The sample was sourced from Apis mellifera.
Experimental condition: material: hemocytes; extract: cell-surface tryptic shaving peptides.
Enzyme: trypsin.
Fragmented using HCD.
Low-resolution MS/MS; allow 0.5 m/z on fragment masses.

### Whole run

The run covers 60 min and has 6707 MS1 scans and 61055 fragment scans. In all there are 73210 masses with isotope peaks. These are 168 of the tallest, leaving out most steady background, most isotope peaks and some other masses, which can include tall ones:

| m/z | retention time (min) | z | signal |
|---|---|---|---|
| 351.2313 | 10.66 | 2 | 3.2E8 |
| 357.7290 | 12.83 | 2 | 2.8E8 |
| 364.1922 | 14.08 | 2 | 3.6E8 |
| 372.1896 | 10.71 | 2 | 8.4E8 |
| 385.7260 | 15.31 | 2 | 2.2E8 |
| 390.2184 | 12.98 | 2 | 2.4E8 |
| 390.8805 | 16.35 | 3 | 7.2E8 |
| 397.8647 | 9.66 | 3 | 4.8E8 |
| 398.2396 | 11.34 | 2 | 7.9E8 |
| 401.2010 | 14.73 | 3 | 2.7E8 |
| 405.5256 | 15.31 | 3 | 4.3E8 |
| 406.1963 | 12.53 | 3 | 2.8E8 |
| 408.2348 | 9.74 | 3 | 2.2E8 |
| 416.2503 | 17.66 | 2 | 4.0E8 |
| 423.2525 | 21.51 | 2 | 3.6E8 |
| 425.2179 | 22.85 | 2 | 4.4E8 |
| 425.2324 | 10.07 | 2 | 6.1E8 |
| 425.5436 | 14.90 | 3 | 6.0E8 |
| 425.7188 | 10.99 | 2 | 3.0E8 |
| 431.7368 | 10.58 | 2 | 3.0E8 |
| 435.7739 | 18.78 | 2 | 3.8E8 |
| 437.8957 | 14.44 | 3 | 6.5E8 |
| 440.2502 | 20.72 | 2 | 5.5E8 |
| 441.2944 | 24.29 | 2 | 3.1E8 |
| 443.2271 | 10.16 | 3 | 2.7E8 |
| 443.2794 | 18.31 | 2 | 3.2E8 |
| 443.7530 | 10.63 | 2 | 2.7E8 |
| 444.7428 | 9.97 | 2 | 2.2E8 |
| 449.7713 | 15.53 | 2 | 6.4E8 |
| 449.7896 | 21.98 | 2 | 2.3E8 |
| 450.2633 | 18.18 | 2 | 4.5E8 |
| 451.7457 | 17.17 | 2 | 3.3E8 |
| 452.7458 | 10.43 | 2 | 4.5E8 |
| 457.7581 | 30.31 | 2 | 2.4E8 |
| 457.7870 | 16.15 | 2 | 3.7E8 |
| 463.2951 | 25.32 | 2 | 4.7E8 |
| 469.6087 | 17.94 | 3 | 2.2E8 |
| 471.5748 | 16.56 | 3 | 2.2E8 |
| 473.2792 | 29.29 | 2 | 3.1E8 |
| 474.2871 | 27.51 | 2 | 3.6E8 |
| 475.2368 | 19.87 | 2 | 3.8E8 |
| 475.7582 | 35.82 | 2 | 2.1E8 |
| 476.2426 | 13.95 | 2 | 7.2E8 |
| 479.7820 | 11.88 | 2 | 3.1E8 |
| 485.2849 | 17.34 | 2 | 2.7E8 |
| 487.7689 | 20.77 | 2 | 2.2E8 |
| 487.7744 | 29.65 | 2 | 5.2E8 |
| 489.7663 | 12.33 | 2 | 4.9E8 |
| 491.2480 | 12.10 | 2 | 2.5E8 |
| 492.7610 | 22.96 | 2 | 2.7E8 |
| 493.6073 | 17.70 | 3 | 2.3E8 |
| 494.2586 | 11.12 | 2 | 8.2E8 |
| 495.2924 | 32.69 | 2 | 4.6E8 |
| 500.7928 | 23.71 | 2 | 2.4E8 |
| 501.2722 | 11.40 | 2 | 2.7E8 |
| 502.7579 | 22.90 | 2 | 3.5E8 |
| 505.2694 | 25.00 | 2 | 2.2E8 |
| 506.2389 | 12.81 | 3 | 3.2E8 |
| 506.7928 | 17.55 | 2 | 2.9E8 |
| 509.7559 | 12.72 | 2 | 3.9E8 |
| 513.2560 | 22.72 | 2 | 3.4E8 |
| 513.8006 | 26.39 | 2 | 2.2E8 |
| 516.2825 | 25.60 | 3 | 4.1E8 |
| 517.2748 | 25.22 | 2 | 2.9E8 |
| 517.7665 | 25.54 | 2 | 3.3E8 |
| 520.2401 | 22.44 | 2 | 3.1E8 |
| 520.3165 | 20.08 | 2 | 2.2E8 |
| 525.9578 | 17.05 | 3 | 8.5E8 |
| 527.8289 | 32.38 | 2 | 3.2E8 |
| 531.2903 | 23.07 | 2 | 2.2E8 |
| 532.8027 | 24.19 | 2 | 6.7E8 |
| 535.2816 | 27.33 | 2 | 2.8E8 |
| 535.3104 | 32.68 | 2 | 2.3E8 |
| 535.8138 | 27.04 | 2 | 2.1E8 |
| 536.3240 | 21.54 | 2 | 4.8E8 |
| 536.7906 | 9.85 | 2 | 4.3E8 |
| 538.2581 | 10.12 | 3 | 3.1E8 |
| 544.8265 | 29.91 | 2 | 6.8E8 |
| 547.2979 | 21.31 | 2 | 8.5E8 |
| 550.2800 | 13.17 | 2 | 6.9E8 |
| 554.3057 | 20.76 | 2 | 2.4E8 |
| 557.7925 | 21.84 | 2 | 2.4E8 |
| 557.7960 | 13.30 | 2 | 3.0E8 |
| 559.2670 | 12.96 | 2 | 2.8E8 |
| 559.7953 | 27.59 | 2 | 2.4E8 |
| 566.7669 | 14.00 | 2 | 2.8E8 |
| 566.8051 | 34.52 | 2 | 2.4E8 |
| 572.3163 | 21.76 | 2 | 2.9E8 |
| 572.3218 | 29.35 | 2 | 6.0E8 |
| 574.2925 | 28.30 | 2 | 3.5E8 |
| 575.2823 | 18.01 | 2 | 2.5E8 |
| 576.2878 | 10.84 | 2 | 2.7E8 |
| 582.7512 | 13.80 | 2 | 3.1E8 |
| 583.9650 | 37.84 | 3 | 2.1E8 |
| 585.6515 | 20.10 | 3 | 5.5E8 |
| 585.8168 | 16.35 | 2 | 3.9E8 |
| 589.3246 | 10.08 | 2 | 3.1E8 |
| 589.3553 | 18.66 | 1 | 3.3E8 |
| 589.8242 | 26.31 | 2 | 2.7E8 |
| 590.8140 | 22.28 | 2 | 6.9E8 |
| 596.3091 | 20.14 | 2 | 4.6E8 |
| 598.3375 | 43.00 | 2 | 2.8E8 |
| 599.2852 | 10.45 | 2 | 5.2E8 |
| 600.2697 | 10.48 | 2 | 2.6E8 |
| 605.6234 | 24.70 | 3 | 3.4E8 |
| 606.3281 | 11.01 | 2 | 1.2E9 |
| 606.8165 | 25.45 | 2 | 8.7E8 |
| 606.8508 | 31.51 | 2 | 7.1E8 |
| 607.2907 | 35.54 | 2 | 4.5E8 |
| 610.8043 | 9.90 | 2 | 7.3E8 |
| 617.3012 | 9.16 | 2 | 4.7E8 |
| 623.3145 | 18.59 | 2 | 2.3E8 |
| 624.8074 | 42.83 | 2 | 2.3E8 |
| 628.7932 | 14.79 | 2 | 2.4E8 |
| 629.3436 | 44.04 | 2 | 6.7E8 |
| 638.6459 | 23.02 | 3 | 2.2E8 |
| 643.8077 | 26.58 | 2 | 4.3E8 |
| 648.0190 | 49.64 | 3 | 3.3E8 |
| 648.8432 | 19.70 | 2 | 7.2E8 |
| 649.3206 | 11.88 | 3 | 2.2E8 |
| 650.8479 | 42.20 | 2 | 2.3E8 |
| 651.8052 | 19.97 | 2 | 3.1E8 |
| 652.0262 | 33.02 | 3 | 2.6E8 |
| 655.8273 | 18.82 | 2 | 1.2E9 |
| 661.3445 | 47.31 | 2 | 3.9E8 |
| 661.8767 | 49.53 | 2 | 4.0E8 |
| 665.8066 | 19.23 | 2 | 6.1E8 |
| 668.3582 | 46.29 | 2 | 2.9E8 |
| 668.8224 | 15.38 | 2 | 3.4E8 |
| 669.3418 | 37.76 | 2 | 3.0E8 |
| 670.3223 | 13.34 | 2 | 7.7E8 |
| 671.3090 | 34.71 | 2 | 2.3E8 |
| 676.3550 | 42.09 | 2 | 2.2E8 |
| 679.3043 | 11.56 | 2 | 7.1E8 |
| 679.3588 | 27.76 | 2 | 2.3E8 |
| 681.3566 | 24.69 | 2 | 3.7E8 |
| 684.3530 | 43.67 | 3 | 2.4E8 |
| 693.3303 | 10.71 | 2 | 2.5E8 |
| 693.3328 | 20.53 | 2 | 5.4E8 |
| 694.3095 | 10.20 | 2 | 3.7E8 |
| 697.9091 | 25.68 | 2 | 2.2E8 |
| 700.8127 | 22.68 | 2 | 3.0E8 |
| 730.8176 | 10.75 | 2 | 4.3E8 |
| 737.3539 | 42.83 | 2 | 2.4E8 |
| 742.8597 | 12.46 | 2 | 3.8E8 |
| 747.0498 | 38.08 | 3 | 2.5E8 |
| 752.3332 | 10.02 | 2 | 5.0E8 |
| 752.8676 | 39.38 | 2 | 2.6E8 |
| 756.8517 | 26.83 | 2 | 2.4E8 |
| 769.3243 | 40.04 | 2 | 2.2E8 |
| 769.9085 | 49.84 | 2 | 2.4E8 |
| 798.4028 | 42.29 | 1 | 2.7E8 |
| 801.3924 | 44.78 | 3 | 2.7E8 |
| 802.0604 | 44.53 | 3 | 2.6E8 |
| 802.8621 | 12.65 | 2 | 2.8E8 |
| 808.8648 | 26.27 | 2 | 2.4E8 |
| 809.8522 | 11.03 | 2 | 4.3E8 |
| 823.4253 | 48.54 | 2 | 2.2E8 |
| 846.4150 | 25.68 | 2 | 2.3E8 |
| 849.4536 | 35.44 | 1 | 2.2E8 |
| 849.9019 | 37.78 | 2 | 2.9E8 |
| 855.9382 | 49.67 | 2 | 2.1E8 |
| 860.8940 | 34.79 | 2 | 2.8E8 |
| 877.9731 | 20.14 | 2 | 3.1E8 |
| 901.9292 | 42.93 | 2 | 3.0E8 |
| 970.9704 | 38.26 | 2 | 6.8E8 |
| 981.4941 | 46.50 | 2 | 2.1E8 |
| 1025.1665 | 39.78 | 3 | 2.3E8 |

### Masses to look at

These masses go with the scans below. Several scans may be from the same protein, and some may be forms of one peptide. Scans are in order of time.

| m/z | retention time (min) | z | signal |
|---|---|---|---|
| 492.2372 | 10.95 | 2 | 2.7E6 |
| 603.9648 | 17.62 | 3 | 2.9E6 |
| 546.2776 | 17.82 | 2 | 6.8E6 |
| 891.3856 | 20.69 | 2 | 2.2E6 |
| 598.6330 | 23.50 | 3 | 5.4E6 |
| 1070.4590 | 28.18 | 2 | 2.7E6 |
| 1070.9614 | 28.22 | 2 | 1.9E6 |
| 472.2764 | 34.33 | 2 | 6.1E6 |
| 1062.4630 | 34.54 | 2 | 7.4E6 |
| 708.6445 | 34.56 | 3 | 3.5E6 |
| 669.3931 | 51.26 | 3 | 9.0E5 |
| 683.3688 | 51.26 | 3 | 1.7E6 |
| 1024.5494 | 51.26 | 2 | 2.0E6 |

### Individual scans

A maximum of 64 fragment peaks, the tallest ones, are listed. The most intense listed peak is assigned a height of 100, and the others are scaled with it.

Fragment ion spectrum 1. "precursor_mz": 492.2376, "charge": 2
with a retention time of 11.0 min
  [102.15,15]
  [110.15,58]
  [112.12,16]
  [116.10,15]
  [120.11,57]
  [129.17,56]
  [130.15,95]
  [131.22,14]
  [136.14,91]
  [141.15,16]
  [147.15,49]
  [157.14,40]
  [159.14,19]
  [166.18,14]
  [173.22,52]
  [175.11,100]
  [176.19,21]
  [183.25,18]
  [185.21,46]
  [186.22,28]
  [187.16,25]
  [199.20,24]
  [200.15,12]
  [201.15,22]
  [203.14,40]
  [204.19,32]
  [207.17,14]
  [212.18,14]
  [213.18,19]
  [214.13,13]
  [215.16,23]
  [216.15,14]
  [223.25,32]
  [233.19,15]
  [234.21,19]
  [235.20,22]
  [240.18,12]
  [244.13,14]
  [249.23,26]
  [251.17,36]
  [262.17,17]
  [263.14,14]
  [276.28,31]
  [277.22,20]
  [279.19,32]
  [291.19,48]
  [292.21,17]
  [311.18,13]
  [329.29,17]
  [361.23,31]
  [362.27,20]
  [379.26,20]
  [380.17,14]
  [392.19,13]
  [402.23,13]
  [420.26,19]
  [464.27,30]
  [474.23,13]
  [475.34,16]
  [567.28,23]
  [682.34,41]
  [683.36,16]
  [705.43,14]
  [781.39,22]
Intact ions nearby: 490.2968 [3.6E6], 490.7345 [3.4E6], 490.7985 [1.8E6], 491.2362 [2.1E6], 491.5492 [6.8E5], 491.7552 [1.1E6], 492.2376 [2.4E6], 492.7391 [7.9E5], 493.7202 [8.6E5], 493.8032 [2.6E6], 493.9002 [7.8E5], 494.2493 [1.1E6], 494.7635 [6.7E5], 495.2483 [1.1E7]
Top candidate: TTVDFESGK
Chance of being right: 99%
Protein: RNA-binding protein Nova-1 isoform X1 (410165, A0A7M7GAQ2)
Explained peaks: y1 at 147.15 | y2 at 204.19 | y3 at 291.19 | y4 at 420.26 | y5 at 567.28 | y6 at 682.34 | y7 at 781.39 | b2 at 203.14 | y1-H2O at 129.17 | y4-H2O at 402.23 | b2-H2O at 185.21 | a2 at 175.11 | imm(F) at 120.11 | y6+i at 683.36

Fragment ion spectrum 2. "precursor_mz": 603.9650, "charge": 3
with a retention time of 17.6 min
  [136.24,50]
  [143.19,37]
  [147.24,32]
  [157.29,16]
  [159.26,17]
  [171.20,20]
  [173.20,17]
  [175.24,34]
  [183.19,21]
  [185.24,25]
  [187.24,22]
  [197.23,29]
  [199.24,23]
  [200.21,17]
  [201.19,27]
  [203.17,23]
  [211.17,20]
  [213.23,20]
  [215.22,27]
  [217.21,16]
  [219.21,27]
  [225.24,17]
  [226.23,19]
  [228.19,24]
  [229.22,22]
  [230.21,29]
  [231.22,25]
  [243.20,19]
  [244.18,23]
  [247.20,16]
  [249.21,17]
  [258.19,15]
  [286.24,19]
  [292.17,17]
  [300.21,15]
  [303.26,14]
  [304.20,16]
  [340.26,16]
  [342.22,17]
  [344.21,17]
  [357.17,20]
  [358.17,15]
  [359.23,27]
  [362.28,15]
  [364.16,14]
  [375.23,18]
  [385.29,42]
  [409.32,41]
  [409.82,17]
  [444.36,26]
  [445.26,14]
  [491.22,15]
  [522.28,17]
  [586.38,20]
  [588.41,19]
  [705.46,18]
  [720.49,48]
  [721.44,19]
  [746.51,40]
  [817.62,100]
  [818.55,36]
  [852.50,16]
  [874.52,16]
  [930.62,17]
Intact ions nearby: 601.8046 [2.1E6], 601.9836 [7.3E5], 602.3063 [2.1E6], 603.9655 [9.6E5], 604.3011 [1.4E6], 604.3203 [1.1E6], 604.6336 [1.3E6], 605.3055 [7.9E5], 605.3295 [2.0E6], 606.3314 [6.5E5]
Top candidate: AASDTAM[+15.9949]TDLPPTHPIR
Chance of being right: 99%
Protein: 14-3-3 protein epsilon (408951, A0A7M7GMY7)
Explained peaks: y1 at 175.24 | y3 at 385.29 | y6 at 720.49 | y7 at 817.62 | y7(2+) at 409.32 | y8 at 930.62 | b2 at 143.19 | b3 at 230.21 | y6+i at 721.44

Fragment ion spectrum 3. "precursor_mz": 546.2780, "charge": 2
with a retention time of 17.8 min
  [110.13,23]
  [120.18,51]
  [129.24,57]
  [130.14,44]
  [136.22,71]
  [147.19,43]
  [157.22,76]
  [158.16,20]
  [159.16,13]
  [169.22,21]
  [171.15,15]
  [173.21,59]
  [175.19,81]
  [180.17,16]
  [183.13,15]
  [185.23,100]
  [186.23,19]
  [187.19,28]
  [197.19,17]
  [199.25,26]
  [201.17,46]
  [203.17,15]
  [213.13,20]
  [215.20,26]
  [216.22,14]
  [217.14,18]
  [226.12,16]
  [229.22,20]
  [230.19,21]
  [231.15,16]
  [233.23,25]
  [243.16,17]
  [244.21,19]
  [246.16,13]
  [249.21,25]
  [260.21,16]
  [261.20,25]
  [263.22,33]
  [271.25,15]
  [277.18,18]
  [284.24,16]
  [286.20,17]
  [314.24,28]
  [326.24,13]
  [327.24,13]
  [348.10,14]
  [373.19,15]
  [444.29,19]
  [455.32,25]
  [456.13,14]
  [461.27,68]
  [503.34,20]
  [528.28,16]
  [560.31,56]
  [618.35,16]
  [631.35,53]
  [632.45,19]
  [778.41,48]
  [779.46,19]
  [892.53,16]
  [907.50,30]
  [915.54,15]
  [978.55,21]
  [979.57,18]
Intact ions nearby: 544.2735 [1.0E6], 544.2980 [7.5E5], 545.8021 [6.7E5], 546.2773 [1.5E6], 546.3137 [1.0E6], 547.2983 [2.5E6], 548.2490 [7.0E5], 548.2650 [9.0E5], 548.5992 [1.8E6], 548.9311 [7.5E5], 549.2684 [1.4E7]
Top candidate: LAEFAVGNDR
Chance of being right: 99%
Protein: 14-3-3 protein epsilon (408951, A0A7M7GMY7)
Explained peaks: y1 at 175.19 | y5 at 560.31 | y6 at 631.35 | y7 at 778.41 | y8 at 907.50 | y9 at 978.55 | b2 at 185.23 | b3 at 314.24 | a2 at 157.22 | a3 at 286.20 | y4-NH3 or b4-NH3 at 444.29 | y4 or b4 at 461.27 | imm(F) at 120.18 | y6+i at 632.45 | y7+i at 779.46

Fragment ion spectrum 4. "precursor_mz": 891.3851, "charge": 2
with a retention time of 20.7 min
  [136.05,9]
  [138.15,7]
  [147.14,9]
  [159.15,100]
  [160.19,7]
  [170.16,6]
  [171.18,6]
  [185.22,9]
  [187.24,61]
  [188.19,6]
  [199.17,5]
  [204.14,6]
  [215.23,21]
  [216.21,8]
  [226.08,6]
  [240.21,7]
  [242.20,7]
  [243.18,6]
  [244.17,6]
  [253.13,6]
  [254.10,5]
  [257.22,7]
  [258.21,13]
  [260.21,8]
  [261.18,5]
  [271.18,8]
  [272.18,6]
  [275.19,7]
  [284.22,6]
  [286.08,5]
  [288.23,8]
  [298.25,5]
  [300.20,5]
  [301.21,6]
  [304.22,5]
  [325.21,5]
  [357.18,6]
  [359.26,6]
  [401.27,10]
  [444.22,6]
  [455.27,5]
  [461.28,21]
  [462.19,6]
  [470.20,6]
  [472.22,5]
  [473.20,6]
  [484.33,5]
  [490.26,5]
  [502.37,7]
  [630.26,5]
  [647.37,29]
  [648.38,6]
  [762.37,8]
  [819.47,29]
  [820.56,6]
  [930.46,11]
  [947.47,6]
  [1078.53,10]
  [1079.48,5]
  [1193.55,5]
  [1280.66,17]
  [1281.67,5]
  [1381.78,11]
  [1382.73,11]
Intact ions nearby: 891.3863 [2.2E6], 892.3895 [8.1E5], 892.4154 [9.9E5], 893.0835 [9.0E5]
Top candidate: TLWTSDMQGDGEGEQK
Chance of being right: 99%
Protein: 14-3-3 protein epsilon (408951, A0A7M7GMY7)
Explained peaks: y1 at 147.14 | y2 at 275.19 | y4 at 461.28 | y6 at 647.37 | y7 at 762.37 | y8 at 819.47 | y9 at 947.47 | y10 at 1078.53 | y11 at 1193.55 | y12 at 1280.66 | y13 at 1381.78 | b2 at 215.23 | b3 at 401.27 | b4 at 502.37 | y2-H2O at 257.22 | y2-NH3 at 258.21 | y4-NH3 at 444.22 | y6-NH3 at 630.26 | y9-NH3 at 930.46 | b4-H2O at 484.33 | a2 at 187.24 | imm(W) at 159.15 | y4+i at 462.19 | y6+i at 648.38 | y8+i at 820.56 | y10+i at 1079.48 | y12+i at 1281.67 | y13+i at 1382.73

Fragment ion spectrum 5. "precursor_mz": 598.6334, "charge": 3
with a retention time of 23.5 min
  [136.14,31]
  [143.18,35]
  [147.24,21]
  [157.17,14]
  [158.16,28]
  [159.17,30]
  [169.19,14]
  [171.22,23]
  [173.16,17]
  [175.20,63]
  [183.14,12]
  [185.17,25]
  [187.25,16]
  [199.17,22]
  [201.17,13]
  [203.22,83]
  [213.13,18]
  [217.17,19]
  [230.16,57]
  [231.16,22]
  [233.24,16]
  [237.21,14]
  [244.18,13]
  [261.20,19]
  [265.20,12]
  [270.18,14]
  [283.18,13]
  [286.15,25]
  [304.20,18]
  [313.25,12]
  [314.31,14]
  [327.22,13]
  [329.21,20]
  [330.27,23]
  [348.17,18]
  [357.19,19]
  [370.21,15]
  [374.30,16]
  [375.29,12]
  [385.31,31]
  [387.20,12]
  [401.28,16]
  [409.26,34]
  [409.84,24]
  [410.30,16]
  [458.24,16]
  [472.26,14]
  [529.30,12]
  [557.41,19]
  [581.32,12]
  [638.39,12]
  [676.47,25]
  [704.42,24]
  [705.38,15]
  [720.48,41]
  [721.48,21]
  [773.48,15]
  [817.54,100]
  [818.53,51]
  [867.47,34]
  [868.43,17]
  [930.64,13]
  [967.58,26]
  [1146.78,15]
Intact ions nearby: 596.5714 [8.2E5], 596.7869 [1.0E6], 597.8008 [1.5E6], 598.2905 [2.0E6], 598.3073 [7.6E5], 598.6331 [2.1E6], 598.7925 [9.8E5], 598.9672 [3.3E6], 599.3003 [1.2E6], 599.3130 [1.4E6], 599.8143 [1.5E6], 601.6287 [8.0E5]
Against scan 2, this peptide measures about 15.99 Da lighter. Shared peaks include that scan's b2, b3, y1, y3, y6, y7, y7(2+) and y8.
Top candidate: AASDTAMTDLPPTHPIR
Chance of being right: 99%
Protein: 14-3-3 protein epsilon (408951, A0A7M7GMY7)
Explained peaks: y1 at 175.20 | y3 at 385.31 | y6 at 720.48 | y7 at 817.54 | y7(2+) at 409.26 | y8 at 930.64 | y10 at 1146.78 | b2 at 143.18 | b3 at 230.16 | y1-H2O at 157.17 | y1-NH3 at 158.16 | b4-H2O at 327.22 | y6+i at 721.48 | y7+i at 818.53

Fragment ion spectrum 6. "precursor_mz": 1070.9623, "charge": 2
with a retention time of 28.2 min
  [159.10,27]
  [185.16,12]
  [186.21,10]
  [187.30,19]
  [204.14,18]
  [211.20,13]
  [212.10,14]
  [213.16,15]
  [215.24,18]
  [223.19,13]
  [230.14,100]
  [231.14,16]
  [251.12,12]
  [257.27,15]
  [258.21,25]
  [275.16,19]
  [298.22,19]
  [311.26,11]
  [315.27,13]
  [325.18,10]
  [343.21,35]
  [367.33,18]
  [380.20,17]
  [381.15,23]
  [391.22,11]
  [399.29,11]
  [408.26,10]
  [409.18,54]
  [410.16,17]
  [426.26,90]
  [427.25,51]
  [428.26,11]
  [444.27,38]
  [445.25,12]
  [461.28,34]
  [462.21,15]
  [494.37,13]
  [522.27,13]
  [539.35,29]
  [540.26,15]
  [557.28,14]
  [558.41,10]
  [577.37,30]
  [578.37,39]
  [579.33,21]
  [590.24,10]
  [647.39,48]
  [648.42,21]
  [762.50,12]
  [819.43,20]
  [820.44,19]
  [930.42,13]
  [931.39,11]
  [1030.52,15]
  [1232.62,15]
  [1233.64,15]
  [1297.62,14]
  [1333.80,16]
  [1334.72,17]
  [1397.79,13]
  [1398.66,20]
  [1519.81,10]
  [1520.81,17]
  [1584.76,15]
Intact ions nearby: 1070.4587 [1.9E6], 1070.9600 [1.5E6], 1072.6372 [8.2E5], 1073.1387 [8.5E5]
Top candidate: DNLTLWTSDM[+15.9949]QGDGEGEQK as its M+1 isotope
Chance of being right: 98%
Protein: 14-3-3 protein epsilon (408951, A0A7M7GMY7)
Explained peaks: y2 at 275.16 | y4 at 461.28 | y5 at 590.24 | y6 at 647.39 | y7 at 762.50 | y8 at 819.43 | b2 at 230.14 | b3 at 343.21 | b4 at 444.27 | b5 at 557.28 | y2-H2O at 257.27 | y2-NH3 at 258.21 | y9-NH3 at 930.42 | b2-H2O at 212.10 | b2-NH3 at 213.16 | b3-H2O at 325.18 | b4-H2O at 426.26 | b5-H2O at 539.35 | a3 at 315.27 | imm(W) at 159.10 | b4+i at 445.25 | y6+i at 648.42

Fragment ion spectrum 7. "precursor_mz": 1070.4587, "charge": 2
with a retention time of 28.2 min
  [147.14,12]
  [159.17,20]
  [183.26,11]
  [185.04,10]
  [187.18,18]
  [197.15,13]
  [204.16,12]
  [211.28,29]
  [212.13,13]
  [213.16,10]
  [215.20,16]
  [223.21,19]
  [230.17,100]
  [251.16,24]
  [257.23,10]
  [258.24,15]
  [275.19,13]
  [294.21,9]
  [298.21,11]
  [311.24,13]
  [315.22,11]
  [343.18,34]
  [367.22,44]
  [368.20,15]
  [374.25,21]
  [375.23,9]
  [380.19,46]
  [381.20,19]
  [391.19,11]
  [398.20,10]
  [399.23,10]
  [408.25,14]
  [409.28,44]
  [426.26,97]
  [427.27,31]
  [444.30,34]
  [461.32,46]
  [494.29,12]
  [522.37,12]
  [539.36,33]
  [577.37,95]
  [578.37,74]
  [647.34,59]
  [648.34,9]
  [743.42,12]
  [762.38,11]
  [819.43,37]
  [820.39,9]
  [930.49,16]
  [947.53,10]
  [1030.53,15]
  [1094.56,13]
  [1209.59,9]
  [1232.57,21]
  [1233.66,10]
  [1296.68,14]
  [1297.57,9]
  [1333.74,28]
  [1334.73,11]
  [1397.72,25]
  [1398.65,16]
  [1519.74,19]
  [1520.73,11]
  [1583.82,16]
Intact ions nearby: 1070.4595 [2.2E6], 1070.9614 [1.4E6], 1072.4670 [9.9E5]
Relative to scan 4, this peptide measures about 358.15 Da heavier. The peaks in common include scan 4's y1, y2, y4, y6, y7, y8 and y9.
Top candidate: DNLTLWTSDM[+15.9949]QGDGEGEQK
Chance of being right: 99%
Protein: 14-3-3 protein epsilon (408951, A0A7M7GMY7)
Explained peaks: y1 at 147.14 | y2 at 275.19 | y4 at 461.32 | y6 at 647.34 | y7 at 762.38 | y8 at 819.43 | y9 at 947.53 | y10 at 1094.56 | y11 at 1209.59 | y12 at 1296.68 | y13 at 1397.72 | y14 at 1583.82 | b2 at 230.17 | b3 at 343.18 | b4 at 444.30 | b6 at 743.42 | y2-H2O at 257.23 | y2-NH3 at 258.24 | y9-NH3 at 930.49 | b4-H2O at 426.26 | b5-H2O at 539.36 | a3 at 315.22 | imm(W) at 159.17 | b4-H2O+i at 427.27 | y6+i at 648.34 | y8+i at 820.39 | y12+i at 1297.57 | y13+i at 1398.65

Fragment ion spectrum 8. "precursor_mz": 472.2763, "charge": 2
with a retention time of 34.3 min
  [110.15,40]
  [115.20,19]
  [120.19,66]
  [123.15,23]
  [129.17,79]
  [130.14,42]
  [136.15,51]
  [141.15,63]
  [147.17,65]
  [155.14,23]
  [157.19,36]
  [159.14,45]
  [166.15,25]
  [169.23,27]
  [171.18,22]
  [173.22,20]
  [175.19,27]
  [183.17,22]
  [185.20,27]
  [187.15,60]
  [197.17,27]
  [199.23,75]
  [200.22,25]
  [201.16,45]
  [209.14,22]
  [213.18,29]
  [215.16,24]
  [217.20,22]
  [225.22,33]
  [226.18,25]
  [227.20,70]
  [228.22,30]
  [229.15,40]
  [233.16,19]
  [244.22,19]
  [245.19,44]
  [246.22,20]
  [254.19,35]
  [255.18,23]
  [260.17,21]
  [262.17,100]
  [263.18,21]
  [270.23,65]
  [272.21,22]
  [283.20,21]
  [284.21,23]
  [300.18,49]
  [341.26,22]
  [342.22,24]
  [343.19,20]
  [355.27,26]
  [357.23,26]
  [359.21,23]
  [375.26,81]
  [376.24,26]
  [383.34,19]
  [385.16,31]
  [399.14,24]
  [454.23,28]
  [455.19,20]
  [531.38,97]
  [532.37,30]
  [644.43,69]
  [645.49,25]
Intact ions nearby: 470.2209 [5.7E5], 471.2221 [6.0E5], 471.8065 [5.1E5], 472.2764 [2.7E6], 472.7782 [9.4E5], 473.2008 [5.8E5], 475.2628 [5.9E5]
Top candidate: ADILGVLDK
Chance of being right: 99%
Protein: 14-3-3 protein epsilon (408951, A0A7M7GMY7)
Explained peaks: y1 at 147.17 | y2 at 262.17 | y3 at 375.26 | y5 at 531.38 | y6 at 644.43 | b2 at 187.15 | b3 at 300.18 | y1-H2O at 129.17 | y3-H2O at 357.23 | a2 at 159.14 | a3 at 272.21 | y3+i at 376.24 | y5+i at 532.37 | y6+i at 645.49

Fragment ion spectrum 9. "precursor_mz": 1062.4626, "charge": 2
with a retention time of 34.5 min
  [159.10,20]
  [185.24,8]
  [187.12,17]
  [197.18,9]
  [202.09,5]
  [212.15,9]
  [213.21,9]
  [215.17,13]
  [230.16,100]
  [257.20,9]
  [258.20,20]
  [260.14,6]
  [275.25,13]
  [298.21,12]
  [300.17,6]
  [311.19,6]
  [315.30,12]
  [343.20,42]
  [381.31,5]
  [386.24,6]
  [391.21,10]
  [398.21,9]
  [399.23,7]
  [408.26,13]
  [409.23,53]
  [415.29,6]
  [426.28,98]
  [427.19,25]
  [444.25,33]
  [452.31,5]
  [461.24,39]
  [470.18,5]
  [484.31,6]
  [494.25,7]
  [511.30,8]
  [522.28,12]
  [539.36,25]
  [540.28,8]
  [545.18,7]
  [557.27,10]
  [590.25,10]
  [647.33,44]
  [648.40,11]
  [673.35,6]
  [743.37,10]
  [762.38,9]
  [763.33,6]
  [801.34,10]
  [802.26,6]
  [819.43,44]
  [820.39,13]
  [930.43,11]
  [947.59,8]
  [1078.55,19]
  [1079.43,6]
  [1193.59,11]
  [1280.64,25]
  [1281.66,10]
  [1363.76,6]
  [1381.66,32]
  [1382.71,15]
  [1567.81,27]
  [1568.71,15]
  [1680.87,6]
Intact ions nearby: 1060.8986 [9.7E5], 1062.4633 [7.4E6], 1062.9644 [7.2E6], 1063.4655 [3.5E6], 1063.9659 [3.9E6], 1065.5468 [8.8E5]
Relative to scan 7, this peptide measures about 15.99 Da lighter. Shared peaks include scan 7's b4, b6, y2, y4, y6, y7, y8 and y9. Shifted by that mass: that scan's y10 to 1078.55, y11 to 1193.59, y12 to 1280.64, y13 to 1381.66, y14 to 1567.81.
Top candidate: DNLTLWTSDMQGDGEGEQK
Chance of being right: 99%
Protein: 14-3-3 protein epsilon (408951, A0A7M7GMY7)
Explained peaks: y2 at 275.25 | y4 at 461.24 | y5 at 590.25 | y6 at 647.33 | y7 at 762.38 | y8 at 819.43 | y9 at 947.59 | y10 at 1078.55 | y11 at 1193.59 | y12 at 1280.64 | y13 at 1381.66 | y14 at 1567.81 | y15 at 1680.87 | b2 at 230.16 | b3 at 343.20 | b4 at 444.25 | b5 at 557.27 | b6 at 743.37 | y2-H2O at 257.20 | y2-NH3 at 258.20 | y3-H2O at 386.24 | y8-H2O at 801.34 | y9-NH3 at 930.43 | y13-H2O at 1363.76 | b2-H2O at 212.15 | b2-NH3 at 213.21 | b4-H2O at 426.28 | b5-H2O at 539.36 | a2 at 202.09 | a3 at 315.30 | imm(W) at 159.10 | y6+i at 648.40 | y7+i at 763.33 | y8-H2O+i at 802.26 | y8+i at 820.39 | y10+i at 1079.43 | y12+i at 1281.66 | y13+i at 1382.71 | y14+i at 1568.71

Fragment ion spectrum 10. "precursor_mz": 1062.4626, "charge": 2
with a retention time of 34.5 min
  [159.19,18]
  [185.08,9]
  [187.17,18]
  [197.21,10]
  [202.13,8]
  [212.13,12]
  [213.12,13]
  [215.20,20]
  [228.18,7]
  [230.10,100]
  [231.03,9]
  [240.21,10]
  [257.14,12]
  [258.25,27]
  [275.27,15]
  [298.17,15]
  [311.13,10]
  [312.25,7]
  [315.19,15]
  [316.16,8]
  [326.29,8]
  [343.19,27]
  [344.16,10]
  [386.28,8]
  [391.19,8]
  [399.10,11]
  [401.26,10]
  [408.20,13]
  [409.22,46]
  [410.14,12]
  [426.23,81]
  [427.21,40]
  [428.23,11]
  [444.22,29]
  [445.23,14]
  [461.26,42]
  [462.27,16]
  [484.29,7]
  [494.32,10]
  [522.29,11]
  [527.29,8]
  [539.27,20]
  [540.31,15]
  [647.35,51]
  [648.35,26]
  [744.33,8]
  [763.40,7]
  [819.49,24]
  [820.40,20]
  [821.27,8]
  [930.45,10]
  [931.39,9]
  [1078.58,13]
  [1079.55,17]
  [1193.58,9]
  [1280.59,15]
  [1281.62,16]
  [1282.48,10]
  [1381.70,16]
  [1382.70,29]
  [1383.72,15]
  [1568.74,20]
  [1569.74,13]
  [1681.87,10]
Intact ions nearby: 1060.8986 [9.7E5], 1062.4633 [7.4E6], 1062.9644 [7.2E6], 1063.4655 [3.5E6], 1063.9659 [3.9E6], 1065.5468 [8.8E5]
The same precursor as scan 9 and at about the same time. Recurring here: scan 9's y2, y4, y6, y8, y10, y11, y12 and y13.
Top candidate: DNLTLWTSDMQGDGEGEQK
Chance of being right: 99%
Protein: 14-3-3 protein epsilon (408951, A0A7M7GMY7)
Explained peaks: y2 at 275.27 | y4 at 461.26 | y6 at 647.35 | y8 at 819.49 | y10 at 1078.58 | y11 at 1193.58 | y12 at 1280.59 | y13 at 1381.70 | b2 at 230.10 | b3 at 343.19 | b4 at 444.22 | y2-H2O at 257.14 | y2-NH3 at 258.25 | y3-H2O at 386.28 | y7-H2O at 744.33 | y9-NH3 at 930.45 | b2-H2O at 212.13 | b2-NH3 at 213.12 | b3-NH3 at 326.29 | b4-H2O at 426.23 | b5-H2O at 539.27 | a2 at 202.13 | a3 at 315.19 | imm(W) at 159.19 | y4+i at 462.27 | y6+i at 648.35

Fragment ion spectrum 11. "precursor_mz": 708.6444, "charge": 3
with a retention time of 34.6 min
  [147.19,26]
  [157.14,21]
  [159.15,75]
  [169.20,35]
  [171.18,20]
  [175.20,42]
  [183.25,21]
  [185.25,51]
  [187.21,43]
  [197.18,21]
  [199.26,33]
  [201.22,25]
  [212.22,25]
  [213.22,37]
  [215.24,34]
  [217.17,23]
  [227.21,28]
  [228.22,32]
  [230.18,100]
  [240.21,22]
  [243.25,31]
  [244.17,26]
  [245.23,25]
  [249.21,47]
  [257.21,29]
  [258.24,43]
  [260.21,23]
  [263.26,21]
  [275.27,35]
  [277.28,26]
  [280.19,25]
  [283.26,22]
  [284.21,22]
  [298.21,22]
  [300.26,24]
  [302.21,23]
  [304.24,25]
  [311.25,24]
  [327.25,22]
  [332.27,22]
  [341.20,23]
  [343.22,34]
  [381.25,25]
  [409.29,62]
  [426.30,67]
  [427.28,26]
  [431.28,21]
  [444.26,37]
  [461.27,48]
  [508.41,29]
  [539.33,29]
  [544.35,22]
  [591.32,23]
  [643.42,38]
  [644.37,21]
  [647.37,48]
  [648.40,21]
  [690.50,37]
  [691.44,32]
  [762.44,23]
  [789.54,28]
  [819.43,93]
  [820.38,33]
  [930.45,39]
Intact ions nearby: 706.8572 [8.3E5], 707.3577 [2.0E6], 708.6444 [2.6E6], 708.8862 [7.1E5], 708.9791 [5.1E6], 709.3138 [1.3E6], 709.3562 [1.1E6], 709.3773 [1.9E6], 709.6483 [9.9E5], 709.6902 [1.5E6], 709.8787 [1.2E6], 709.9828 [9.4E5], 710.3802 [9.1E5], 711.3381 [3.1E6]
The same neutral mass as scan 9, in a different charge state and at about the same time. Recurring here: scan 9's b2, b3, b4, y2, y4, y6, y7 and y8.
Top candidate: DNLTLWTSDMQGDGEGEQK
Chance of being right: 99%
Protein: 14-3-3 protein epsilon (408951, A0A7M7GMY7)
Explained peaks: y1 at 147.19 | y2 at 275.27 | y4 at 461.27 | y6 at 647.37 | y7 at 762.44 | y8 at 819.43 | b2 at 230.18 | b3 at 343.22 | b4 at 444.26 | y2-H2O at 257.21 | b2-H2O at 212.22 | b4-H2O at 426.30 | b5-H2O at 539.33 | imm(W) at 159.15 | y6+i at 648.40 | y8+i at 820.38

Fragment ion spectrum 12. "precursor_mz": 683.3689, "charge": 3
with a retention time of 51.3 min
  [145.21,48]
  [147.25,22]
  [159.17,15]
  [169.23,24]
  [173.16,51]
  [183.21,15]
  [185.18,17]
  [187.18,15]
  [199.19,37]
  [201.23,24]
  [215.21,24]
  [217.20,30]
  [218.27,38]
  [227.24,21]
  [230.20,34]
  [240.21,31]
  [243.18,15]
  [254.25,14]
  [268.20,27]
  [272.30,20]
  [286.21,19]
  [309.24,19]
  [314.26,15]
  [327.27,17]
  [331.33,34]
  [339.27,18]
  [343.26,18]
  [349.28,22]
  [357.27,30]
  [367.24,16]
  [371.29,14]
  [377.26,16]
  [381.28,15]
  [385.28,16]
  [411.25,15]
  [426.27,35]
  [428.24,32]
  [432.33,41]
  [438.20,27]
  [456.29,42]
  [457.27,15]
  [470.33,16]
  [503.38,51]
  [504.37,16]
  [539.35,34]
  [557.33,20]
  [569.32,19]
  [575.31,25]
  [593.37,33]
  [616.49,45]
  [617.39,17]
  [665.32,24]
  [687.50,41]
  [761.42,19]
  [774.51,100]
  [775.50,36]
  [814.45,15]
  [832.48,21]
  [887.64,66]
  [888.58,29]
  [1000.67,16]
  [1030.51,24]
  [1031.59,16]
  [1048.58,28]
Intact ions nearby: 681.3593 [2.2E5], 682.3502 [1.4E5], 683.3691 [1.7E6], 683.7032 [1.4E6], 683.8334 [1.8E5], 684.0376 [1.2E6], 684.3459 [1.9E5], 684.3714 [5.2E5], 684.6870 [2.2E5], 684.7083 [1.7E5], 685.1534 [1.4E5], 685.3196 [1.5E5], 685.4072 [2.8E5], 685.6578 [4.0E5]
Top candidate: TAGFSEPAASEILSAIATLAK
Chance of being right: 99%
Protein: RNA-binding protein Nova-1 isoform X1 (410165, A0A7M7GAQ2)
Explained peaks: y1 at 147.25 | y2 at 218.27 | y3 at 331.33 | y4 at 432.33 | y5 at 503.38 | y6 at 616.49 | y7 at 687.50 | y8 at 774.51 | y9 at 887.64 | y10 at 1000.67 | b2 at 173.16 | b3 at 230.20 | b4 at 377.26 | b6 at 593.37 | b8 at 761.42 | b9 at 832.48 | b11 at 1048.58 | y2-NH3 at 201.23 | y3-NH3 at 314.26 | b6-H2O at 575.31 | b9-H2O at 814.45 | b11-H2O at 1030.51 | a2 at 145.21 | a4 at 349.28 | y5+i at 504.37 | y6+i at 617.39 | y8+i at 775.50 | y9+i at 888.58 | b11-H2O+i at 1031.59

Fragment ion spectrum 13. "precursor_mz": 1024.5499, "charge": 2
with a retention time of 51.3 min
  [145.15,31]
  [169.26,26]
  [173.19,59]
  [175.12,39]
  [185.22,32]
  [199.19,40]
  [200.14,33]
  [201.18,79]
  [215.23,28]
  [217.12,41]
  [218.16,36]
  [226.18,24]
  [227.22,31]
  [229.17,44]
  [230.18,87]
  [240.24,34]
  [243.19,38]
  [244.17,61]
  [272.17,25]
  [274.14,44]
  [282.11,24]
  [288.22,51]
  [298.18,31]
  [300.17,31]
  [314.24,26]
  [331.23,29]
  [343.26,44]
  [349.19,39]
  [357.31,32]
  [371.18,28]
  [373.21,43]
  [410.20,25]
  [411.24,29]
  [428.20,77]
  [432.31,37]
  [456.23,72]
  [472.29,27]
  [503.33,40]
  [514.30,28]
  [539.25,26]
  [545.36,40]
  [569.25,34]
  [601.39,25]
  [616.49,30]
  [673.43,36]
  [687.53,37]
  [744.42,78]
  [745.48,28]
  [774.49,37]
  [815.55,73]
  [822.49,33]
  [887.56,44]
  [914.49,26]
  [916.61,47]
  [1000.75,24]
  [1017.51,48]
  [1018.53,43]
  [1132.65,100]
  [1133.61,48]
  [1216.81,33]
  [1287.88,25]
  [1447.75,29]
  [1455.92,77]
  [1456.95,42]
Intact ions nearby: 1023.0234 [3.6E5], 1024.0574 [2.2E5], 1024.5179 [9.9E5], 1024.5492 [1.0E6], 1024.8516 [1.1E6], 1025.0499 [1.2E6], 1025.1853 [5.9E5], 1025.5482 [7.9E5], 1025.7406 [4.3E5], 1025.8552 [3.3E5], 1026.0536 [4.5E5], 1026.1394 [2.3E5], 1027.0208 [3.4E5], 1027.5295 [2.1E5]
Same neutral mass as scan 12, at another charge and at about the same time. The peaks in common include that scan's y3, y4, y5, y6, y7, y8, y9 and y10.
Top candidate: TAGFSEPAASEILSAIATLAK
Chance of being right: 99%
Protein: RNA-binding protein Nova-1 isoform X1 (410165, A0A7M7GAQ2)
Explained peaks: y3 at 331.23 | y4 at 432.31 | y5 at 503.33 | y6 at 616.49 | y7 at 687.53 | y8 at 774.49 | y9 at 887.56 | y10 at 1000.75 | y12 at 1216.81 | y13 at 1287.88 | y15 at 1455.92 | b2 at 173.19 | b3 at 230.18 | y3-NH3 at 314.24 | a2 at 145.15 | y15+i at 1456.95

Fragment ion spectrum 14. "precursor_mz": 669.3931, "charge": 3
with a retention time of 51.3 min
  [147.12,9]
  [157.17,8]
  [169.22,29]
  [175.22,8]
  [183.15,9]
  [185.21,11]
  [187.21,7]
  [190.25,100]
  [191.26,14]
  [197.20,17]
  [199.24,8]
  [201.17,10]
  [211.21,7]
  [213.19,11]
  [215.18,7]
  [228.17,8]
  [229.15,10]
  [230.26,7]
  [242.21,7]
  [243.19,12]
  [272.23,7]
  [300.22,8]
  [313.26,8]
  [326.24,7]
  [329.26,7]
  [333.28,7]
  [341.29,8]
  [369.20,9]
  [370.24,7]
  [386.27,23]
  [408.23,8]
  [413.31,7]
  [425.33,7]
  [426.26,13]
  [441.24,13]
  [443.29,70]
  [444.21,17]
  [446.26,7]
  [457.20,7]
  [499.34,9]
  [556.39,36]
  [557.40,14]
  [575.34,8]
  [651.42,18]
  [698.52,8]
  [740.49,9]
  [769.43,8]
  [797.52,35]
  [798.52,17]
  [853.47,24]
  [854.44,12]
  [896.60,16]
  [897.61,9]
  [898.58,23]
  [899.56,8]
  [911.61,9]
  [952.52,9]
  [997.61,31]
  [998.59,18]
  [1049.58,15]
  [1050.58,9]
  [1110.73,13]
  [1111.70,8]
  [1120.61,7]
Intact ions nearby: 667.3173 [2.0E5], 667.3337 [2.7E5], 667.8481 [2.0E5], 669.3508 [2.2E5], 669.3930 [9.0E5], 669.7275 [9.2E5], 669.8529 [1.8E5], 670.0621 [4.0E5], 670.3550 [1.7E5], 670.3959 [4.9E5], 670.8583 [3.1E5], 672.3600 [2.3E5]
Top candidate: KVDIEIAEVIVGAILGPGGR
Chance of being right: 99%
Protein: RNA-binding protein Nova-1 isoform X1 (410165, A0A7M7GAQ2)
Explained peaks: y1 at 175.22 | y4 at 386.27 | y5 at 443.29 | y6 at 556.39 | y8 at 740.49 | y9 at 797.52 | y10 at 896.60 | b2 at 228.17 | b6 at 698.52 | b7 at 769.43 | b8 at 898.58 | b9 at 997.61 | b9(2+) at 499.34 | b10 at 1110.73 | y1-H2O at 157.17 | y2-NH3 at 215.18 | y3-NH3 at 272.23 | y4-NH3 at 369.20 | y5-H2O at 425.33 | y5-NH3 at 426.26 | y7-H2O at 651.42 | b2-NH3 at 211.21 | b3-NH3 at 326.24 | y5+i at 444.21 | y9+i at 798.52 | y10+i at 897.61 | b8+i at 899.56 | b9+i at 998.59 | b10+i at 1111.70

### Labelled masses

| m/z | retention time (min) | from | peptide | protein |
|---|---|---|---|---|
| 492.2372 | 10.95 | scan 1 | TTVDFESGK | RNA-binding protein Nova-1 isoform X1 (A0A7M7GAQ2) |
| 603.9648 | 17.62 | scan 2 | AASDTAM[+15.9949]TDLPPTHPIR | 14-3-3 protein epsilon (A0A7M7GMY7) |
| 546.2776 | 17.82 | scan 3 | LAEFAVGNDR | 14-3-3 protein epsilon (A0A7M7GMY7) |
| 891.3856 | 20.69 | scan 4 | TLWTSDMQGDGEGEQK | 14-3-3 protein epsilon (A0A7M7GMY7) |
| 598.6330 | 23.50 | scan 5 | AASDTAMTDLPPTHPIR | 14-3-3 protein epsilon (A0A7M7GMY7) |
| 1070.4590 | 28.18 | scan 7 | DNLTLWTSDM[+15.9949]QGDGEGEQK | 14-3-3 protein epsilon (A0A7M7GMY7) |
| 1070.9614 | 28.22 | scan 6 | DNLTLWTSDM[+15.9949]QGDGEGEQK as its M+1 isotope | 14-3-3 protein epsilon (A0A7M7GMY7) |
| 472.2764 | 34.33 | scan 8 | ADILGVLDK | 14-3-3 protein epsilon (A0A7M7GMY7) |
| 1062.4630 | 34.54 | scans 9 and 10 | DNLTLWTSDMQGDGEGEQK | 14-3-3 protein epsilon (A0A7M7GMY7) |
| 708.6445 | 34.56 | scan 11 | DNLTLWTSDMQGDGEGEQK | 14-3-3 protein epsilon (A0A7M7GMY7) |
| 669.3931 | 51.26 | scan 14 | KVDIEIAEVIVGAILGPGGR | RNA-binding protein Nova-1 isoform X1 (A0A7M7GAQ2) |
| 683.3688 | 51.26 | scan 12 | TAGFSEPAASEILSAIATLAK | RNA-binding protein Nova-1 isoform X1 (A0A7M7GAQ2) |
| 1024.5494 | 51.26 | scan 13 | TAGFSEPAASEILSAIATLAK | RNA-binding protein Nova-1 isoform X1 (A0A7M7GAQ2) |

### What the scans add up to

- Scans 1, 12, 13 and 14: 3 peptides of RNA-binding protein Nova-1 isoform X1 (410165, A0A7M7GAQ2). These scans cover residues 125-133, 298-318 and 427-446 of its 514 residues.
- Scans 2, 3, 4, 5, 6, 7, 8, 9, 10 and 11: 5 peptides of 14-3-3 protein epsilon (408951, A0A7M7GMY7). These scans cover residues 98-106, 132-141, 154-170 and 226-244 of its 256 residues.